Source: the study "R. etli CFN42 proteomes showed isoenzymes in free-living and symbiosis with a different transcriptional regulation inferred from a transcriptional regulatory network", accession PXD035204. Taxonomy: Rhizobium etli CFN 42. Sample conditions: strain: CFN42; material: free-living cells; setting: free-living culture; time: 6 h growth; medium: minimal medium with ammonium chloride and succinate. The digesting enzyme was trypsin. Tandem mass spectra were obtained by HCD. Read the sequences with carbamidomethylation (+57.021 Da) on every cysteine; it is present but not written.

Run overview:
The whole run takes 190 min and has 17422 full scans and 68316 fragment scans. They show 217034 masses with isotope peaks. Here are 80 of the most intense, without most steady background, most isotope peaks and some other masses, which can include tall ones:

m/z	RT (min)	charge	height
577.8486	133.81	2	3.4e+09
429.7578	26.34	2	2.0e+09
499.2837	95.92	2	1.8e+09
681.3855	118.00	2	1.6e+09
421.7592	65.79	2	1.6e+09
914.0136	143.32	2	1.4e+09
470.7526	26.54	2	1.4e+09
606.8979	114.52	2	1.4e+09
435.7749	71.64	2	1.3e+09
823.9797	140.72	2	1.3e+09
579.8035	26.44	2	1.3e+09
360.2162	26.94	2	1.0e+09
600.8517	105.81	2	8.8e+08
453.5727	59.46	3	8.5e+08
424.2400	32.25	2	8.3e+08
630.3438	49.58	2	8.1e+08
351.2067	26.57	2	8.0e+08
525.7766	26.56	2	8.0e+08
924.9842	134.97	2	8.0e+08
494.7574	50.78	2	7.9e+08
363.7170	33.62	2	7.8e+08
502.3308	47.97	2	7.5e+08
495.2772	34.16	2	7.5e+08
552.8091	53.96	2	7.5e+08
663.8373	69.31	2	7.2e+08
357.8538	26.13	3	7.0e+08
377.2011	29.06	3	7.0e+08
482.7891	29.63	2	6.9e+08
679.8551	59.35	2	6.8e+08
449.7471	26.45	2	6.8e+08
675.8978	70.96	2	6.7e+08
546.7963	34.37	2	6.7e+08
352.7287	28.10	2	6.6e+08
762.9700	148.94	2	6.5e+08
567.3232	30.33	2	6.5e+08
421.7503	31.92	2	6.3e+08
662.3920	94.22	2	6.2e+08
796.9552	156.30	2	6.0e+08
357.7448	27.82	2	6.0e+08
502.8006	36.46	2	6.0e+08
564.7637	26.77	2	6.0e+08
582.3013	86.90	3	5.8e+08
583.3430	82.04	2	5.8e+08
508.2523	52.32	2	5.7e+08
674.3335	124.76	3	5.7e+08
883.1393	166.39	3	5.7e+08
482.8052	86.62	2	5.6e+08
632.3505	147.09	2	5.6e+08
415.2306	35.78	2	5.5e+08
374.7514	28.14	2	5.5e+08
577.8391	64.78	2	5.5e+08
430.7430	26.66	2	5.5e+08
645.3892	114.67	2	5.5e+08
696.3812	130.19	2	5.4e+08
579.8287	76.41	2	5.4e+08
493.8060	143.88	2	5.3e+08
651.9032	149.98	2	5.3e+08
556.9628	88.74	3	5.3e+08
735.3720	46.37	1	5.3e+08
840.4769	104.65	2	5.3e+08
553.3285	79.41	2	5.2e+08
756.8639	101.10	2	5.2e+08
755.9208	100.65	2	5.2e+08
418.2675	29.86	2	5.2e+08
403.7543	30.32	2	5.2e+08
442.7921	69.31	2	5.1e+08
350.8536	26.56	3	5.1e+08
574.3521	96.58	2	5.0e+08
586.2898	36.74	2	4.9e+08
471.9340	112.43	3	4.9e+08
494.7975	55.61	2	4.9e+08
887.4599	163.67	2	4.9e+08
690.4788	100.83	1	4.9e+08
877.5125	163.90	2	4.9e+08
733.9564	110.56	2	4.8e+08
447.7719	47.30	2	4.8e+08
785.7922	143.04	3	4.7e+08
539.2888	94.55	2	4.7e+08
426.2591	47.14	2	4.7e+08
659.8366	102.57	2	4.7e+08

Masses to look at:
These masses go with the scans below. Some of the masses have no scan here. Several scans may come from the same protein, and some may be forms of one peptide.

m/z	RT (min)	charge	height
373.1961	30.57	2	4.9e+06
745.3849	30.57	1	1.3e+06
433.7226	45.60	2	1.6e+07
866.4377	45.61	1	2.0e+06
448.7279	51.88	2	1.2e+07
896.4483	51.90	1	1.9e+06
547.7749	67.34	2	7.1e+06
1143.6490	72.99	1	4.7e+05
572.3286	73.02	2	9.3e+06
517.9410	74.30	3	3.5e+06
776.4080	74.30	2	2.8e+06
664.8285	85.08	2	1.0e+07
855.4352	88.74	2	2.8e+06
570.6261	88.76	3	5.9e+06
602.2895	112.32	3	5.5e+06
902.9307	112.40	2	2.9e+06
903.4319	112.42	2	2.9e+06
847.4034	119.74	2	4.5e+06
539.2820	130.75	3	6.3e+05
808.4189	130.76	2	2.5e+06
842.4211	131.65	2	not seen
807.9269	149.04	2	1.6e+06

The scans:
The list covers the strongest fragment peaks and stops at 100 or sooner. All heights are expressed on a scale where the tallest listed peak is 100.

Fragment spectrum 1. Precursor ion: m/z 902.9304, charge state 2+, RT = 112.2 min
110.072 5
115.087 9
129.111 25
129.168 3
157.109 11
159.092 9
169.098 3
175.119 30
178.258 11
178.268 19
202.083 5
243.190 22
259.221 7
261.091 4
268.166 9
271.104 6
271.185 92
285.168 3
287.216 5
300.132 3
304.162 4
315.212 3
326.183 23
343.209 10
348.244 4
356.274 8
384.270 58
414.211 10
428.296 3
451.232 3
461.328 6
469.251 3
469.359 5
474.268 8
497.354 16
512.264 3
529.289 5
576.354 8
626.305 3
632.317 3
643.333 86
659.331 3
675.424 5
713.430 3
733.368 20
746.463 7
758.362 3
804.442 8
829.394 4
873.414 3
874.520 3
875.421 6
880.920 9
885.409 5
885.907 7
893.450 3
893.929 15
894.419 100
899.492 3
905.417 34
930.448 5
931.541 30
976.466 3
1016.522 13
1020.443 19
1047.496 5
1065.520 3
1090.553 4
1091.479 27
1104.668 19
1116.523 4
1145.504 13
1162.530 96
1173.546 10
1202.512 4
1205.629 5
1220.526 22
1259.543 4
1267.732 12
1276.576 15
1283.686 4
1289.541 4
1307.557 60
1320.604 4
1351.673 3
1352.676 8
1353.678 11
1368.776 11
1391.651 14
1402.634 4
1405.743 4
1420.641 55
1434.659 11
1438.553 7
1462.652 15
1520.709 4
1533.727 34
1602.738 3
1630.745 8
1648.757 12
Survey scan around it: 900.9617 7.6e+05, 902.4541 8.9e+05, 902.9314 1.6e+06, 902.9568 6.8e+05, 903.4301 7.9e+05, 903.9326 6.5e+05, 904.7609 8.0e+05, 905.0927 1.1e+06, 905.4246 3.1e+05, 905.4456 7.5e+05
Best candidate: RQEAFGWTADNWPAR
Confidence in the match: 99%
Peak identities:
  157.11 y1-H2O
  159.09 immonium W
  175.12 y1
  285.17 b2
  326.18 y3-NH3
  343.21 y3
  414.21 b3
  512.26 y4-NH3
  529.29 y4
  626.31 y5-NH3
  632.32 b5
  643.33 y5
  758.36 y6
  829.39 y7
  875.42 b7
  893.93 prec-H2O++
  894.42 prec-NH3++
  930.45 y8
  976.47 b8
  1047.50 b9
  1116.52 y9
  1145.50 b10-NH3
  1162.53 b10
  1173.55 y10
  1259.54 b11-NH3
  1276.58 b11
  1320.60 y11
  1391.65 y12
  1434.66 a12
  1462.65 b12
  1520.71 y13
  1630.75 b14
  1648.76 y14

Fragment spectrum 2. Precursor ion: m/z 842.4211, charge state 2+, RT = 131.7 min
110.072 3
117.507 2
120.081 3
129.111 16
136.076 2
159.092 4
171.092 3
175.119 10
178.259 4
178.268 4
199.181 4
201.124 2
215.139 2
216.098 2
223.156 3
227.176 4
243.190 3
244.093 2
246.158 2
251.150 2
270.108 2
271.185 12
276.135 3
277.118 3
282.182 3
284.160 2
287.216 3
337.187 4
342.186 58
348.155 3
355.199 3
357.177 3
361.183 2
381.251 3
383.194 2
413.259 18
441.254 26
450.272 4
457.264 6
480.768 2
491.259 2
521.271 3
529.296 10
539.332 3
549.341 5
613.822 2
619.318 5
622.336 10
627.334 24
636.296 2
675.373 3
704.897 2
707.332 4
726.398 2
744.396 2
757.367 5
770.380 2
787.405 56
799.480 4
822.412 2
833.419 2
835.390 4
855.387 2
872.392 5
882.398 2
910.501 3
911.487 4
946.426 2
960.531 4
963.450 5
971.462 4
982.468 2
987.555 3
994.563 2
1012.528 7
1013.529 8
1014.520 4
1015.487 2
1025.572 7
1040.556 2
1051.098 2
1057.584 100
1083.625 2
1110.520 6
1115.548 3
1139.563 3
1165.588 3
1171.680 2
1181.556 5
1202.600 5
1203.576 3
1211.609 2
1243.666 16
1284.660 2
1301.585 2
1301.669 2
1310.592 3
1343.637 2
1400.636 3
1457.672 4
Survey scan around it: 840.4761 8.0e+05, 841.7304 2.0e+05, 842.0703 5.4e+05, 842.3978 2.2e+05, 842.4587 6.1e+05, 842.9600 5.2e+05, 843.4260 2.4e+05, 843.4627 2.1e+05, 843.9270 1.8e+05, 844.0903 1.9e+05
Best candidate: IIFEAFQQADASTSR
Confidence in the match: 90%
Peak identities:
  120.08 immonium F
  175.12 y1
  199.18 a2
  227.18 b2
  521.27 y5
  636.30 y6
  707.33 y7
  833.42 prec-H2O++
  835.39 y8
  946.43 y9-NH3
  963.45 y9
  1110.52 y10
  1181.56 y11
  1310.59 y12
  1457.67 y13

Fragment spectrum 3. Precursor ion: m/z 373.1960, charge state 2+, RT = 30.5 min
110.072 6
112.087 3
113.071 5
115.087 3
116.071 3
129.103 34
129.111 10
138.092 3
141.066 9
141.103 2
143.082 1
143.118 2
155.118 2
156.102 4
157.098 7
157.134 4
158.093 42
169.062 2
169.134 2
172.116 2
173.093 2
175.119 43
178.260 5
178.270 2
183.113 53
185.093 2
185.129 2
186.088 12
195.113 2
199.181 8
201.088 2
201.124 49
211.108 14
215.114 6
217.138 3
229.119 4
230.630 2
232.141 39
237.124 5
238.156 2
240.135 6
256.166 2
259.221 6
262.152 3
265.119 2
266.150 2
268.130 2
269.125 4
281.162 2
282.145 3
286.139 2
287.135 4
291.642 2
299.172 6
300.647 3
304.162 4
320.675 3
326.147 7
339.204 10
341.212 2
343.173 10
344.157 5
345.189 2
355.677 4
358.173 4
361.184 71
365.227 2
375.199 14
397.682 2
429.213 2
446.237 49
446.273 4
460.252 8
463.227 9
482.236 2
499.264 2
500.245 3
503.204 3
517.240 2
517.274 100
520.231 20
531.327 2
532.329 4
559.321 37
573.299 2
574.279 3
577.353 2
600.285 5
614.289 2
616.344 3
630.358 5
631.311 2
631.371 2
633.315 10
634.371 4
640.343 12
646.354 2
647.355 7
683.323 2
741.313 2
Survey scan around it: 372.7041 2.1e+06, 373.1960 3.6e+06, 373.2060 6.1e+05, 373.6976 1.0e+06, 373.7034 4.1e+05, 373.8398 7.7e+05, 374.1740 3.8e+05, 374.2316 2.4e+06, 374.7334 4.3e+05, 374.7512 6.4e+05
Best candidate: EVGVEGR
Confidence in the match: 95%
Peak identities:
  112.09 immonium R-NH3
  129.10 int(VG-CO)
  157.10 int(VG)
  158.09 y1-NH3
  175.12 y1
  201.12 a2
  211.11 b2-H2O
  215.11 y2-NH3
  229.12 b2
  230.63 y4++
  232.14 y2
  256.17 int(VGV)
  268.13 b3-H2O
  286.14 b3
  343.17 y3-H2O
  344.16 y3-NH3
  361.18 y3
  460.25 y4
  499.26 y5-H2O
  500.25 y5-NH3
  517.27 y5
  616.34 y6
Probable co-eluting peptide: NALAAER, 2+, precursor 372.70. Ions: b2 186.09, b3 299.17, y2 304.16, y3 375.20, y4 446.24, y5 559.32, y6 630.36

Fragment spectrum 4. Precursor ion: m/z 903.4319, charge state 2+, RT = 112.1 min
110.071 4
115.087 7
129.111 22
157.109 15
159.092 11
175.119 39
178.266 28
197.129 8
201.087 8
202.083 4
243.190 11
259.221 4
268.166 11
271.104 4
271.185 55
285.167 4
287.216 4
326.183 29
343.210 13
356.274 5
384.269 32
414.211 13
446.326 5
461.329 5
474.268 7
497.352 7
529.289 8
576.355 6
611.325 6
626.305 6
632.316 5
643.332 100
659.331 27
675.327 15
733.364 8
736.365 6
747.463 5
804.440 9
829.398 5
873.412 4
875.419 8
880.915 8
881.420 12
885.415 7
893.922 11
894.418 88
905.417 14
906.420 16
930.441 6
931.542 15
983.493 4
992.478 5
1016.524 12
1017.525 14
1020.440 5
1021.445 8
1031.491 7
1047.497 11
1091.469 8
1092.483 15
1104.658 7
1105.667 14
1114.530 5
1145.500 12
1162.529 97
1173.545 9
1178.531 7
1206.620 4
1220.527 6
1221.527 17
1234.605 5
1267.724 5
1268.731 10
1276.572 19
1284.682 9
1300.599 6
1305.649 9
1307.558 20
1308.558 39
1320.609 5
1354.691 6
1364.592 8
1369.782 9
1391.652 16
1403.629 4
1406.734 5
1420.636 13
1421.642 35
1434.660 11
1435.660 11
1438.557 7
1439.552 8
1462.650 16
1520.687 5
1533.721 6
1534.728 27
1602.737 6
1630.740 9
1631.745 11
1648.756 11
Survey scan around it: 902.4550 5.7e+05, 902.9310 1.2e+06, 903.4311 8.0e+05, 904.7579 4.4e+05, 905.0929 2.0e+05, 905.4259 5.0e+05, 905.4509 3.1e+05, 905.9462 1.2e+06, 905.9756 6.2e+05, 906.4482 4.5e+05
Best candidate: RQEAFGWTADNWPAR isolated at M+1
Confidence in the match: 99%
Peak identities:
  157.11 y1-H2O
  159.09 immonium W
  175.12 y1
  201.09 int(EA)
  285.17 b2
  326.18 y3-NH3
  343.21 y3
  414.21 b3
  529.29 y4
  626.31 y5-NH3
  632.32 b5
  643.33 y5
  829.40 y7
  875.42 b7
  893.92 prec-H2O++
  894.42 prec-NH3++
  930.44 y8
  1047.50 b9
  1145.50 b10-NH3
  1162.53 b10
  1173.55 y10
  1276.57 b11
  1320.61 y11
  1391.65 y12
  1434.66 a12
  1435.66 a12 13C
  1462.65 b12
  1520.69 y13
  1602.74 a14
  1630.74 b14
  1631.75 b14 13C
  1648.76 y14

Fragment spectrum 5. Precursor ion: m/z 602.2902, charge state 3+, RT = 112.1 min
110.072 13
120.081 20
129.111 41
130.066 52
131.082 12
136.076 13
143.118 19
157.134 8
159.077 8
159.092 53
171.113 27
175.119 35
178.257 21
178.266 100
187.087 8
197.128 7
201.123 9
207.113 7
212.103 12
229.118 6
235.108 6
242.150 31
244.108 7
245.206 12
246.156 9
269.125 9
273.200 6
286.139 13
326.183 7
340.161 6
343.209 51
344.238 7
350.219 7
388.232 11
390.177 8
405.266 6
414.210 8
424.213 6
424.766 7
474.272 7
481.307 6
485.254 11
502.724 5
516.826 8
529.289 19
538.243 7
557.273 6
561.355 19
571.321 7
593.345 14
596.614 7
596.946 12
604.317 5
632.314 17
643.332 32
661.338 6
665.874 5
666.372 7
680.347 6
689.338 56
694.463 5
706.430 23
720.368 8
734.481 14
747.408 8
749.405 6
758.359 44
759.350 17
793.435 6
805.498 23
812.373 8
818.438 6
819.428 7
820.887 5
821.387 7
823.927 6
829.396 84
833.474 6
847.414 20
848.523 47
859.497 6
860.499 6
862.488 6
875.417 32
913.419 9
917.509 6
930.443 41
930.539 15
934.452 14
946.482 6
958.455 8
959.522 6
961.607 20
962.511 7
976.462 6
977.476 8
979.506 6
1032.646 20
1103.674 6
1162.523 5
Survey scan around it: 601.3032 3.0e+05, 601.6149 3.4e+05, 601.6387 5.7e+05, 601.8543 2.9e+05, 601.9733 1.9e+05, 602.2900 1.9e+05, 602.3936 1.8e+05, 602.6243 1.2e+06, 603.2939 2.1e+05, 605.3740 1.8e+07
The same neutral mass as scan 1, in a different charge state and at about the same time. Shared peaks include scan 1's b10, y1, y3, y4, y5, y6, y7 and y8.
Best candidate: RQEAFGWTADNWPAR
Confidence in the match: 99%
Peak identities:
  120.08 immonium F
  159.09 immonium W
  175.12 y1
  246.16 y2
  326.18 y3-NH3
  343.21 y3
  414.21 b3
  529.29 y4
  596.61 prec-NH3+++
  596.95 prec-NH3+++ 13C
  604.32 a5
  632.31 b5
  643.33 y5
  661.34 a6
  689.34 b6
  758.36 y6
  812.37 y7-NH3
  829.40 y7
  875.42 b7
  913.42 y8-NH3
  930.44 y8
  958.46 b8-H2O
  976.46 b8
  1162.52 b10

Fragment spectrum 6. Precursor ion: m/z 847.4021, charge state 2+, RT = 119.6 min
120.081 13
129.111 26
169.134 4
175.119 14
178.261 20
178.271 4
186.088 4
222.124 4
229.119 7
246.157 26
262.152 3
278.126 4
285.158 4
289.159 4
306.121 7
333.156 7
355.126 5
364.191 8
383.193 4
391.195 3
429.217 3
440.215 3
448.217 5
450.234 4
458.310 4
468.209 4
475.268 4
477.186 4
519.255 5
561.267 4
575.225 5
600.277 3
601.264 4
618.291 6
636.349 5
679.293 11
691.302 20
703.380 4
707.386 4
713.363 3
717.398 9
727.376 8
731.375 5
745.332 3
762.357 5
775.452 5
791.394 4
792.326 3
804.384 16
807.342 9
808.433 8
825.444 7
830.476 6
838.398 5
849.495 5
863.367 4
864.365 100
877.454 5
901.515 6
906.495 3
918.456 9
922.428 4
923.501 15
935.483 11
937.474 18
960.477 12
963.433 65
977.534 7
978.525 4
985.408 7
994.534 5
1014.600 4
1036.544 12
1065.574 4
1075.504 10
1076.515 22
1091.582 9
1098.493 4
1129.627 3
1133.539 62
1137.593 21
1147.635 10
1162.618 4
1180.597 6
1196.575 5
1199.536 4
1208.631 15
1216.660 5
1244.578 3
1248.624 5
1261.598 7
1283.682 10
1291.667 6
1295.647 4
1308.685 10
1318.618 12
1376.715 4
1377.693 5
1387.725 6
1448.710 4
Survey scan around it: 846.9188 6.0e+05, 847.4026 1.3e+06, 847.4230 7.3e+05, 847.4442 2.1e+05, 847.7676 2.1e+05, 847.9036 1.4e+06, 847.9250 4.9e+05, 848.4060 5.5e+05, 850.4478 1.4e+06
Best candidate: LDFGQGLVGQCASDAR
Confidence in the match: 99%
Peak identities:
  120.08 immonium F
  175.12 y1
  186.09 int(GQ)
  229.12 b2
  246.16 y2
  333.16 int(FGQ)
  448.22 y4
  519.26 y5
  561.27 b5
  600.28 b6-H2O
  601.26 b6-NH3
  618.29 b6
  703.38 a7
  713.36 b7-H2O
  731.38 b7
  807.34 y7
  838.40 prec-H2O++
  864.37 y8
  963.43 y9
  1076.52 y10
  1133.54 y11
  1244.58 y12-NH3
  1261.60 y12
  1318.62 y13
Probable co-eluting peptide: NVAIVSMTPTGNYAVR, 2+, precursor 846.94. Ions: b3 285.16, y8 877.45, y11 1196.58, y12 1295.65

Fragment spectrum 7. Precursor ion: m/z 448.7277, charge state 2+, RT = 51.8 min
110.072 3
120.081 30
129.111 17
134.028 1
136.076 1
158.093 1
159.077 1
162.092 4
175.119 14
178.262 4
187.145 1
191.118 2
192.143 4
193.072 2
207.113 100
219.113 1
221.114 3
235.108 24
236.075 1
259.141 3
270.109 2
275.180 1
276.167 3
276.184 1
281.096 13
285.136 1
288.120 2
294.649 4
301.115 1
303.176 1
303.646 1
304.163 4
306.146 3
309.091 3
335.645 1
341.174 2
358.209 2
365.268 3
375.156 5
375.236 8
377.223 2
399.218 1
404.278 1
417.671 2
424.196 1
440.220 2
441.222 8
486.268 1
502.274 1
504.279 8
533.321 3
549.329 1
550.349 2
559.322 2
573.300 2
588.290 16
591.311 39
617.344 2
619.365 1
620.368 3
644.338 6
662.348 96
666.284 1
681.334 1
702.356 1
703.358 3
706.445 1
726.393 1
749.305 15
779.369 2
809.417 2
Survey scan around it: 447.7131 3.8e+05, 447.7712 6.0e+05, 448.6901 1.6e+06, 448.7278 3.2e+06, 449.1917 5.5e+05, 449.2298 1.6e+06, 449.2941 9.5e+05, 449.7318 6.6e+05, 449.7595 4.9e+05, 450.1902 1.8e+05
Best candidate: SFASEVTR
Confidence in the match: 99%
Peak identities:
  120.08 immonium F
  158.09 y1-NH3
  159.08 int(AS)
  175.12 y1
  191.12 int(FA-CO)
  207.11 a2
  219.11 int(FA)
  235.11 b2
  259.14 y2-NH3
  270.11 int(ASE-H2O)
  276.17 y2
  288.12 int(ASE)
  306.15 b3
  358.21 y3-NH3
  375.24 y3
  440.22 prec-NH3++
  486.27 y4-H2O
  504.28 y4
  573.30 y5-H2O
  591.31 y5
  644.34 y6-H2O
  662.35 y6
  809.42 y7

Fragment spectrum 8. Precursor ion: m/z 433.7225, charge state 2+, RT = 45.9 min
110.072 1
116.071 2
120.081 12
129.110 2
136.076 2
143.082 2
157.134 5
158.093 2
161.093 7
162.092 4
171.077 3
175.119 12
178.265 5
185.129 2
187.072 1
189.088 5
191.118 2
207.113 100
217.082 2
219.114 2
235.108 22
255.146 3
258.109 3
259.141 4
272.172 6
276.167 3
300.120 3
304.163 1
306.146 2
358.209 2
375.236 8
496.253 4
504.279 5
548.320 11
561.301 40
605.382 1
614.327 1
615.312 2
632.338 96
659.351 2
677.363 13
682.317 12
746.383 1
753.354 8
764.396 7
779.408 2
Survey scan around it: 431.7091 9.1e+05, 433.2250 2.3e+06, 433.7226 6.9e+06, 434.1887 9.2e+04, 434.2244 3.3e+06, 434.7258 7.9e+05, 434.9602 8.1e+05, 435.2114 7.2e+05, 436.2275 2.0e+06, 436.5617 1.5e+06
Best candidate: SFAGEVTR
Confidence in the match: 99%
Peak identities:
  120.08 immonium F
  158.09 y1-NH3
  175.12 y1
  187.07 int(GE)
  191.12 int(FA-CO)
  207.11 a2
  219.11 int(FA)
  235.11 b2
  258.11 int(AGE)
  259.14 y2-NH3
  276.17 y2
  306.15 b3
  358.21 y3-NH3
  375.24 y3
  504.28 y4
  561.30 y5
  614.33 y6-H2O
  615.31 y6-NH3
  632.34 y6
  779.41 y7

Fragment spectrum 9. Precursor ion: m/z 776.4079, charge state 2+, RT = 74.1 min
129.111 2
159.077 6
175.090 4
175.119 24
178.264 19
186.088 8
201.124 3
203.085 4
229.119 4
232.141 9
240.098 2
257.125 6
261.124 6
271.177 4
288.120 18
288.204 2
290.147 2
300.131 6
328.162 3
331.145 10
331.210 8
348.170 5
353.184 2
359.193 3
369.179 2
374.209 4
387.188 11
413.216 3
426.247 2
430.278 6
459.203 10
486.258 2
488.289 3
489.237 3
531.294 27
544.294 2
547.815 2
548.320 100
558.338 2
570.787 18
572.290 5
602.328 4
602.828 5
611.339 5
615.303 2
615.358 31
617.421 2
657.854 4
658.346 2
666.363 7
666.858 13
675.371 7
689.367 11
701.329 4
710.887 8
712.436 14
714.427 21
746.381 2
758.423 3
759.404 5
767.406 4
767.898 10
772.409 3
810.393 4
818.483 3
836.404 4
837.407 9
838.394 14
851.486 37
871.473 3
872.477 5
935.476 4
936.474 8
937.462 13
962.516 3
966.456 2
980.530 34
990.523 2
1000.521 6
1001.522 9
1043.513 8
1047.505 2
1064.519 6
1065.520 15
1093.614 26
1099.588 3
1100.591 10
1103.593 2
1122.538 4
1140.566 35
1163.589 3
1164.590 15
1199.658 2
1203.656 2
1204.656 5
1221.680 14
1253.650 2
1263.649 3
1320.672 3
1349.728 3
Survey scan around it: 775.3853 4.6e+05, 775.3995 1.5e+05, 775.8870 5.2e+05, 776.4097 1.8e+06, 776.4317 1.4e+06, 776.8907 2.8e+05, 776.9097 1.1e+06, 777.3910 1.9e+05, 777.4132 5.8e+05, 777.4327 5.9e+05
Best candidate: MAQQLEHVGQVVGR
Confidence in the match: 99%
Peak identities:
  175.09 a2
  175.12 y1
  203.09 b2
  232.14 y2
  257.13 int(QQ)
  328.16 int(AQQ)
  331.15 b3
  331.21 y3
  426.25 y8++
  430.28 y4
  459.20 b4
  544.29 a5
  558.34 y5
  572.29 b5
  602.83 y11-NH3++
  611.34 y11++
  615.36 y6
  666.36 y12-H2O++
  666.86 y12-NH3++
  675.37 y12++
  701.33 b6
  710.89 y13++
  714.43 y7
  767.41 prec-H2O++
  767.90 prec-NH3++
  810.39 a7
  838.39 b7
  851.49 y8
  937.46 b8
  962.52 y9-H2O
  980.53 y9
  1093.61 y10
  1122.54 b10
  1203.66 y11-H2O
  1204.66 y11-NH3
  1221.68 y11
  1320.67 b12
  1349.73 y12
Probable co-eluting peptide: NANLPPEAQATGVDR, 2+, precursor 776.89. Ions: b2 186.09, y2 290.15, b3 300.13, b4 413.22, y7 746.38, y10 1043.51, y11 1140.57, y12 1253.65

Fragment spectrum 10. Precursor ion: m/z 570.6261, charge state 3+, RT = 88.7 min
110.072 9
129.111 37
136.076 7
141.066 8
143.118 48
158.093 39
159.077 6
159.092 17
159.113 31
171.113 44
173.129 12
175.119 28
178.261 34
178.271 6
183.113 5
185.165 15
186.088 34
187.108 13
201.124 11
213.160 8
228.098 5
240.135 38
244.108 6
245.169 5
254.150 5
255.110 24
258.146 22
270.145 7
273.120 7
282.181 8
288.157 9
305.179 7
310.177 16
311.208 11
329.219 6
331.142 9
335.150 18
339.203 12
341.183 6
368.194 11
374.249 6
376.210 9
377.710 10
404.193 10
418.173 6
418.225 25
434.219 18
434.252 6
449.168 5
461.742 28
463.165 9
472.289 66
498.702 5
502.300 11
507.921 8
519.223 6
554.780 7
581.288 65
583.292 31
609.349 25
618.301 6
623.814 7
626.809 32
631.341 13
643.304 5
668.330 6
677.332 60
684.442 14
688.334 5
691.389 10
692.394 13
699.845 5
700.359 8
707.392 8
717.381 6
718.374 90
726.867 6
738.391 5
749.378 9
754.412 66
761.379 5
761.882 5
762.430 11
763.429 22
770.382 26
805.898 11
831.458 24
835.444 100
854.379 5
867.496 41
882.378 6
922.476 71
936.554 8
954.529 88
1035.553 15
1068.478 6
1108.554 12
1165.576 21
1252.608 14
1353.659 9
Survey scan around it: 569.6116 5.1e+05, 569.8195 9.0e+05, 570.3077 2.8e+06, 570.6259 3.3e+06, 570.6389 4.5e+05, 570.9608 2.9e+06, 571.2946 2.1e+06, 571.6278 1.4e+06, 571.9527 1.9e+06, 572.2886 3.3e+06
Best candidate: VASVTSGWSPEHPSLR
Confidence in the match: 99%
Peak identities:
  110.07 immonium H
  141.07 int(AS-H2O)
  143.12 a2
  158.09 y1-NH3
  159.08 int(AS)
  159.09 immonium W
  159.11 int(SV-CO)
  171.11 b2
  173.13 int(VT-CO)
  175.12 y1
  183.11 int(VT-H2O)
  187.11 int(SV)
  201.12 int(VT)
  240.14 b3-H2O
  244.11 int(GW)
  258.15 b3
  270.15 int(SVT-H2O)
  288.16 int(SVT)
  305.18 y5++
  331.14 int(SGW)
  339.20 b4-H2O
  418.17 int(SGWS)
  418.23 y7++
  461.74 y8++
  472.29 y4
  554.78 y9++
  583.29 y10++
  609.35 y5
  618.30 y11-NH3++
  626.81 y11++
  677.33 y12++
  726.87 y13++
  738.39 y6
  761.38 y14-H2O++
  761.88 y14-H2O++ 13C
  770.38 y14++
  805.90 y15++
  835.44 y7
  922.48 y8
  1108.55 y9
  1165.58 y10
  1252.61 y11
  1353.66 y12

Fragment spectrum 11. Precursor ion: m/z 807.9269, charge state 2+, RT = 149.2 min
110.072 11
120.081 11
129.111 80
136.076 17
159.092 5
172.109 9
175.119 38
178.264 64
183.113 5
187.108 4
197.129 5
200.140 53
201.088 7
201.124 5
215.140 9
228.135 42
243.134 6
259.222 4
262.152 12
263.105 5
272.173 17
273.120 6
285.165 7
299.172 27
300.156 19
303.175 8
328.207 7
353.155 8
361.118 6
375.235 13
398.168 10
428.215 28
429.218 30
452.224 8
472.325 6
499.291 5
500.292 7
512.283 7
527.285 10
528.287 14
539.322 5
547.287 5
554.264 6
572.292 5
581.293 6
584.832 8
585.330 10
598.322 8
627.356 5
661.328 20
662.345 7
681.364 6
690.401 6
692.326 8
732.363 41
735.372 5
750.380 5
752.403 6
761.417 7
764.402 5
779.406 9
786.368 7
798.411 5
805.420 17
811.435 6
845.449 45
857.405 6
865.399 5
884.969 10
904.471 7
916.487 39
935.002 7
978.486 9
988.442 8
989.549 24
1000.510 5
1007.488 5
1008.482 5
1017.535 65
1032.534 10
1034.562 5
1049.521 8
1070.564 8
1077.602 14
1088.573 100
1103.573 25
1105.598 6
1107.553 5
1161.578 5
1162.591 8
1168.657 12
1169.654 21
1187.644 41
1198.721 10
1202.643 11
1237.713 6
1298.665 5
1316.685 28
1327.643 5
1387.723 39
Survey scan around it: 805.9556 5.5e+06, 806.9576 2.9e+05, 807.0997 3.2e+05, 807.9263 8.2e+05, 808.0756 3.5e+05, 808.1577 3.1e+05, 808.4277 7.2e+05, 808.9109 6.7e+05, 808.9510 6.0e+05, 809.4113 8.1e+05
Best candidate: NIAEVATAIANGDLSR
Confidence in the match: 99%
Peak identities:
  175.12 y1
  183.11 int(LS-H2O)
  200.14 a2
  201.09 int(AE)
  201.12 int(LS)
  228.14 b2
  262.15 y2
  299.17 b3
  300.16 int(AEV)
  375.24 y3
  428.22 b4
  499.29 a5
  527.29 b5
  547.29 y5
  581.29 b6-NH3
  598.32 b6
  661.33 y6
  681.36 b7-H2O
  732.36 y7
  752.40 b8-H2O
  845.45 y8
  916.49 y9
  1000.51 y10-NH3
  1017.54 y10
  1070.56 y11-H2O
  1088.57 y11
  1187.64 y12
  1298.67 y13-H2O
  1316.69 y13
  1387.72 y14

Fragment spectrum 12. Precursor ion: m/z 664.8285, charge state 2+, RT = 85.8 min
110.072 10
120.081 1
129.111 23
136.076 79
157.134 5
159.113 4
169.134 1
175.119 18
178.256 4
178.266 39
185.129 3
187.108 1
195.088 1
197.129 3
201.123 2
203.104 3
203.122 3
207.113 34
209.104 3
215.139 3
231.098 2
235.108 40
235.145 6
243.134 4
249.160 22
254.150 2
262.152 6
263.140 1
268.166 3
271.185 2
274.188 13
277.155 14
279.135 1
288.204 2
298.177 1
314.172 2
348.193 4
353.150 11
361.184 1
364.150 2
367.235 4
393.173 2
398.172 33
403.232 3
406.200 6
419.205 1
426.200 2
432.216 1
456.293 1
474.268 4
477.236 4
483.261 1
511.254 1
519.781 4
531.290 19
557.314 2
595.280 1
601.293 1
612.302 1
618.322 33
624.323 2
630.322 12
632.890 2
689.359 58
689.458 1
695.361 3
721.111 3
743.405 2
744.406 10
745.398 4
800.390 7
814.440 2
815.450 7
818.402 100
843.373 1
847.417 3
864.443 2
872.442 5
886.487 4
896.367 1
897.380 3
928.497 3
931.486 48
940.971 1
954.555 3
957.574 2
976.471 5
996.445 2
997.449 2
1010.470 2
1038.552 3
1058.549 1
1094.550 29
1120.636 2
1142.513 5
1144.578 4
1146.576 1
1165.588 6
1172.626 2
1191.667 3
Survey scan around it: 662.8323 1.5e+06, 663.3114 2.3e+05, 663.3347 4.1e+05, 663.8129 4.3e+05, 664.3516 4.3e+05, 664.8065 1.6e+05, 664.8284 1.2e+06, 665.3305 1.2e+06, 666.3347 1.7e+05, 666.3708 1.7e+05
Best candidate: YAYLEASGAEVR
Confidence in the match: 99%
Peak identities:
  136.08 immonium Y
  175.12 y1
  207.11 a2
  215.14 int(LE-CO)
  235.11 b2
  243.13 int(LE)
  249.16 int(YL-CO)
  274.19 y2
  277.16 int(YL)
  314.17 int(LEA)
  348.19 int(AYL)
  398.17 b3
  403.23 y3
  406.20 int(YLE)
  474.27 y4
  477.24 int(AYLE)
  483.26 a4
  511.25 b4
  531.29 y5
  601.29 y6-NH3
  618.32 y6
  689.36 y7
  800.39 y8-H2O
  818.40 y8
  931.49 y9
  1094.55 y10
  1165.59 y11

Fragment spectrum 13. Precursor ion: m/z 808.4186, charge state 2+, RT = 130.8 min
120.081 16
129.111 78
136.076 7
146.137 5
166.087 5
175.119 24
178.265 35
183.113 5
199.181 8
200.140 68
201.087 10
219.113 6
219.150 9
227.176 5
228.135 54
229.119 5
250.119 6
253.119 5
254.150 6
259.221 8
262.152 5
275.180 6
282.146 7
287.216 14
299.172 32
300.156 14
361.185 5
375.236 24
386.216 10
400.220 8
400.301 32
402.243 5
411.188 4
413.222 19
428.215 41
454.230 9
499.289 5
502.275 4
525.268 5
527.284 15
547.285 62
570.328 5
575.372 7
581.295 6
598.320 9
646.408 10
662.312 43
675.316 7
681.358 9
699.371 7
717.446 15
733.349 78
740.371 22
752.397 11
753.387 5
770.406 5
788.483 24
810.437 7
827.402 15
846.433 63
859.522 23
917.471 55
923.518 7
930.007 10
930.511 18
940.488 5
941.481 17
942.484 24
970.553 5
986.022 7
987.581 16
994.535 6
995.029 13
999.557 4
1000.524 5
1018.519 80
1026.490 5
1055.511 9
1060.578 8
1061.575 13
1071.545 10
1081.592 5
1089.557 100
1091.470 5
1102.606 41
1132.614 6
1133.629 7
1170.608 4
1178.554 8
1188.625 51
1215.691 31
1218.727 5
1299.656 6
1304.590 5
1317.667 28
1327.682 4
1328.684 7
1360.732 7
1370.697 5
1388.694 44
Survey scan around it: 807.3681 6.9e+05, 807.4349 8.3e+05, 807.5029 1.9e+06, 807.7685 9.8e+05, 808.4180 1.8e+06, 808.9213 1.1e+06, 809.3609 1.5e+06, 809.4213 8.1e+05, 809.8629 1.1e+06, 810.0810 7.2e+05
Relative to scan 11, the neutral mass is about 0.98 Da heavier. Recurring here: that scan's b3, b4, b5, b6, y1, y2, y3 and y5. Shifted by that mass: that scan's y6 to 662.31, y7 to 733.35, y8 to 846.43, y9 to 917.47, y10 to 1018.52.
Best candidate: NIAEVATAIAN[Deamidated]GDLSR
Confidence in the match: 99%
Peak identities:
  175.12 y1
  200.14 a2
  201.09 int(AE)
  228.14 b2
  229.12 int(EV)
  262.15 y2
  282.15 b3-NH3
  299.17 b3
  300.16 int(AEV)
  375.24 y3
  400.22 a4
  411.19 b4-NH3
  428.22 b4
  499.29 a5
  527.28 b5
  547.29 y5
  570.33 a6
  581.30 b6-NH3
  598.32 b6
  662.31 y6
  681.36 b7-H2O
  699.37 b7
  733.35 y7
  752.40 b8-H2O
  770.41 b8
  846.43 y8
  917.47 y9
  1018.52 y10
  1071.55 y11-H2O
  1089.56 y11
  1170.61 y12-H2O
  1188.63 y12
  1299.66 y13-H2O
  1317.67 y13
  1370.70 y14-H2O
  1388.69 y14

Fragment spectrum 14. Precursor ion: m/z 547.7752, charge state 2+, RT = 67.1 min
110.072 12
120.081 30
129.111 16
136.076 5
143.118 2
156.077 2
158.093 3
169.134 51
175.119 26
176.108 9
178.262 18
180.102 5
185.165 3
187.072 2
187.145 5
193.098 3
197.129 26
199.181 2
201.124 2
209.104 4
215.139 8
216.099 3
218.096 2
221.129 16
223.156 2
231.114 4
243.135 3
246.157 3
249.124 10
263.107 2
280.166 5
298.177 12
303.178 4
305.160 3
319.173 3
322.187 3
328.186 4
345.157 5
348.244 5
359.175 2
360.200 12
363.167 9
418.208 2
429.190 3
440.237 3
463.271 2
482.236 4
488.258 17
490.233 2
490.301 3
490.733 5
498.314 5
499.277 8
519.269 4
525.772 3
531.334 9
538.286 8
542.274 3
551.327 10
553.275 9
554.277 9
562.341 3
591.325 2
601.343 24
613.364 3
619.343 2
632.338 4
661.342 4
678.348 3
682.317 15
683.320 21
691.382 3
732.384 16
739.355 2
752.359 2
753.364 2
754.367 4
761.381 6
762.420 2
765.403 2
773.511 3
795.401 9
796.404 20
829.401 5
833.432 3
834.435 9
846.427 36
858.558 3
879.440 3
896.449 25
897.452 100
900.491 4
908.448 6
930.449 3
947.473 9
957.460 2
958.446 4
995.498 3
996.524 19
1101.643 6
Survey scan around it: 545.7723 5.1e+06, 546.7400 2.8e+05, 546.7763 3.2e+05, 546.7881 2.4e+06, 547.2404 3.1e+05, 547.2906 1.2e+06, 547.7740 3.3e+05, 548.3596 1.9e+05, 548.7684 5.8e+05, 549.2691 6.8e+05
Best candidate: FTNMLQGQR
Confidence in the match: 99%
Peak identities:
  120.08 immonium F
  158.09 y1-NH3
  175.12 y1
  221.13 a2
  231.11 b2-H2O
  249.12 b2
  303.18 y2
  345.16 b3-H2O
  359.18 int(NML)
  360.20 y3
  363.17 b3
  488.26 y4
  601.34 y5
  732.38 y6
  829.40 y7-NH3
  846.43 y7
  930.45 y8-NH3
  947.47 y8

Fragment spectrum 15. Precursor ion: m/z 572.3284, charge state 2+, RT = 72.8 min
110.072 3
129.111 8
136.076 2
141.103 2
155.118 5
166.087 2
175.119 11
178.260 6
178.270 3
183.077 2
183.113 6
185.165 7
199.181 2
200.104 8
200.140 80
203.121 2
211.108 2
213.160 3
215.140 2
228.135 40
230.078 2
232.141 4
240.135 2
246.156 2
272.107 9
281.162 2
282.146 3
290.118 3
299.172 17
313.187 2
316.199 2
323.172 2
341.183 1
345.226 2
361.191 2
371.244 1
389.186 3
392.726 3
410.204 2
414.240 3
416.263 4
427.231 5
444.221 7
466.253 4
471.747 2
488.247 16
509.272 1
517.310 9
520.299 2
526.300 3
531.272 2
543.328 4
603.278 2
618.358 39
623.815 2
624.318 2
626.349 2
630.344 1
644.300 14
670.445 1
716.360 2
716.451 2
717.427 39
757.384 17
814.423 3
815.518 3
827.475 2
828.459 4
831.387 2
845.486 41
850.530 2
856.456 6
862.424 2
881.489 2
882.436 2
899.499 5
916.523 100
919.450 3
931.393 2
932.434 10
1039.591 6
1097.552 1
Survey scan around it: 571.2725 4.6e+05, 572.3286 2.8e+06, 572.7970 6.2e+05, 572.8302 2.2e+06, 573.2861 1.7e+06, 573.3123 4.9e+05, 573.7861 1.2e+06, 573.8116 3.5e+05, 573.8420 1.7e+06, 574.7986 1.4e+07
Best candidate: NIAQVTTAVAR
Confidence in the match: 99%
Peak identities:
  175.12 y1
  200.10 int(AQ)
  200.14 a2
  211.11 b2-NH3
  228.14 b2
  246.16 y2
  281.16 b3-H2O
  282.15 b3-NH3
  299.17 b3
  313.19 int(IAQ)
  345.23 y3
  410.20 b4-NH3
  414.24 y8-H2O++
  416.26 y4
  427.23 b4
  509.27 b5-NH3
  517.31 y5
  526.30 b5
  618.36 y6
  717.43 y7
  827.48 y8-H2O
  828.46 y8-NH3
  845.49 y8
  899.50 y9-NH3
  916.52 y9
Probable co-eluting peptide: GTMVLAEPDGR, 2+, precursor 573.29. Ions: y2 232.14, b3 290.12, b4 389.19, y4 444.22, y6 644.30, y7 757.38, y8 856.46

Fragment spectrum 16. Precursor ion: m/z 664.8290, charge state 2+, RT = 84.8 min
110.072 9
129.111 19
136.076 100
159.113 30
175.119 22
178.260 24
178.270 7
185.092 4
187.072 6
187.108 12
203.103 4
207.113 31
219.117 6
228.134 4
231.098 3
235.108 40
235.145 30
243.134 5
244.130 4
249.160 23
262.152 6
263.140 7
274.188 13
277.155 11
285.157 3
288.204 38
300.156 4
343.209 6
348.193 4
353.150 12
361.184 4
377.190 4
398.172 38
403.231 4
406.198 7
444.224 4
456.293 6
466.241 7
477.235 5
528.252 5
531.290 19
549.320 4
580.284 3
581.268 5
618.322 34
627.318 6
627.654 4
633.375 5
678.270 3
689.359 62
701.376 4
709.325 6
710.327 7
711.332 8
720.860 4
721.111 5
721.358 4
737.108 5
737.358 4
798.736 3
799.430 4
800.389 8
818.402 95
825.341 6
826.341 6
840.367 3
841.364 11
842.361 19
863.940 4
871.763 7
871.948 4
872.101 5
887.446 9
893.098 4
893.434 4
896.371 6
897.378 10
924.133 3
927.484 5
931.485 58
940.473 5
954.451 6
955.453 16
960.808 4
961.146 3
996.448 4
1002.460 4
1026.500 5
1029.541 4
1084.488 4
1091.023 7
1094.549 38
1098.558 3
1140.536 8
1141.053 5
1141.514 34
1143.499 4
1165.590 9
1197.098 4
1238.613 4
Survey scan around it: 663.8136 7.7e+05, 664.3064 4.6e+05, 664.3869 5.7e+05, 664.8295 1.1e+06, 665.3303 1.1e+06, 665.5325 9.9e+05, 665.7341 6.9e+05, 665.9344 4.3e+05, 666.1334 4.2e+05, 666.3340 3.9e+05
The same precursor as scan 12. Recurring here: that scan's y3, y5, y6, y7, y8, y9, y10 and y11.
Best candidate: YAYLEASGAEVR
Confidence in the match: 99%
Peak identities:
  136.08 immonium Y
  175.12 y1
  207.11 a2
  235.11 b2
  243.13 int(LE)
  249.16 int(YL-CO)
  274.19 y2
  277.16 int(YL)
  300.16 int(AEV)
  348.19 int(AYL)
  398.17 b3
  403.23 y3
  406.20 int(YLE)
  466.24 y9++
  477.24 int(AYLE)
  531.29 y5
  618.32 y6
  689.36 y7
  711.33 b6
  800.39 y8-H2O
  818.40 y8
  931.49 y9
  1094.55 y10
  1165.59 y11

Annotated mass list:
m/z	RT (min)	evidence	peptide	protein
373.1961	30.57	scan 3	EVGVEGR	histidine kinase (Q2JZ31)
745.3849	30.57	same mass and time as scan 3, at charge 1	EVGVEGR	histidine kinase (Q2JZ31)
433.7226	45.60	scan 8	SFAGEVTR	histidine kinase (Q2JZ31)
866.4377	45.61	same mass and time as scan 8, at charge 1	SFAGEVTR	histidine kinase (Q2JZ31)
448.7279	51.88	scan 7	SFASEVTR	histidine kinase (Q2JZ31)
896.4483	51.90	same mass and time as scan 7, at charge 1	SFASEVTR	histidine kinase (Q2JZ31)
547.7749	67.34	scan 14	FTNMLQGQR	histidine kinase (Q2JZ31)
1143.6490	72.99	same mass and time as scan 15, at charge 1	NIAQVTTAVAR	histidine kinase (Q2JZ31)
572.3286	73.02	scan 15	NIAQVTTAVAR	histidine kinase (Q2JZ31)
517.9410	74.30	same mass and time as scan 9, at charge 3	MAQQLEHVGQVVGR	histidine kinase (Q2JZ31)
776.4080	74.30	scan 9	MAQQLEHVGQVVGR	histidine kinase (Q2JZ31)
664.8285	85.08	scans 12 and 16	YAYLEASGAEVR	traR
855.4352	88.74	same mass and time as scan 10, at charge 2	VASVTSGWSPEHPSLR	histidine kinase (Q2JZ31)
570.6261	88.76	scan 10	VASVTSGWSPEHPSLR	histidine kinase (Q2JZ31)
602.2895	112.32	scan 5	RQEAFGWTADNWPAR	traR
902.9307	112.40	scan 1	RQEAFGWTADNWPAR	traR
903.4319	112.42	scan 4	RQEAFGWTADNWPAR isolated at M+1	traR
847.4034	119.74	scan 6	LDFGQGLVGQCASDAR	histidine kinase (Q2JZ31)
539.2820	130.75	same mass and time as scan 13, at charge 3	NIAEVATAIAN[Deamidated]GDLSR	histidine kinase (Q2JZ31)
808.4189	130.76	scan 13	NIAEVATAIAN[Deamidated]GDLSR	histidine kinase (Q2JZ31)
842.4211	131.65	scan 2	IIFEAFQQADASTSR	histidine kinase (Q2JZ31)
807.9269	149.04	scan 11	NIAEVATAIANGDLSR	histidine kinase (Q2JZ31)

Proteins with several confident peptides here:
- Scans 1, 4, 5, 12 and 16: 2 peptides of Conjugal transfer transcriptional regulator protein, LuxR family (traR, Q2K2Q0). These scans cover residues 42-53 and 84-98 of its 239 residues.
- Scans 2, 3, 6, 7, 8, 9, 10, 11, 13, 14 and 15: 10 peptides of histidine kinase (RHE_PF00265, Q2JZ31). These scans cover residues 75-88, 263-270, 314-324, 866-881, 907-914, 1102-1108, 1201-1209, 1263-1278, 1568-1583 and 1607-1621 of its 2099 residues.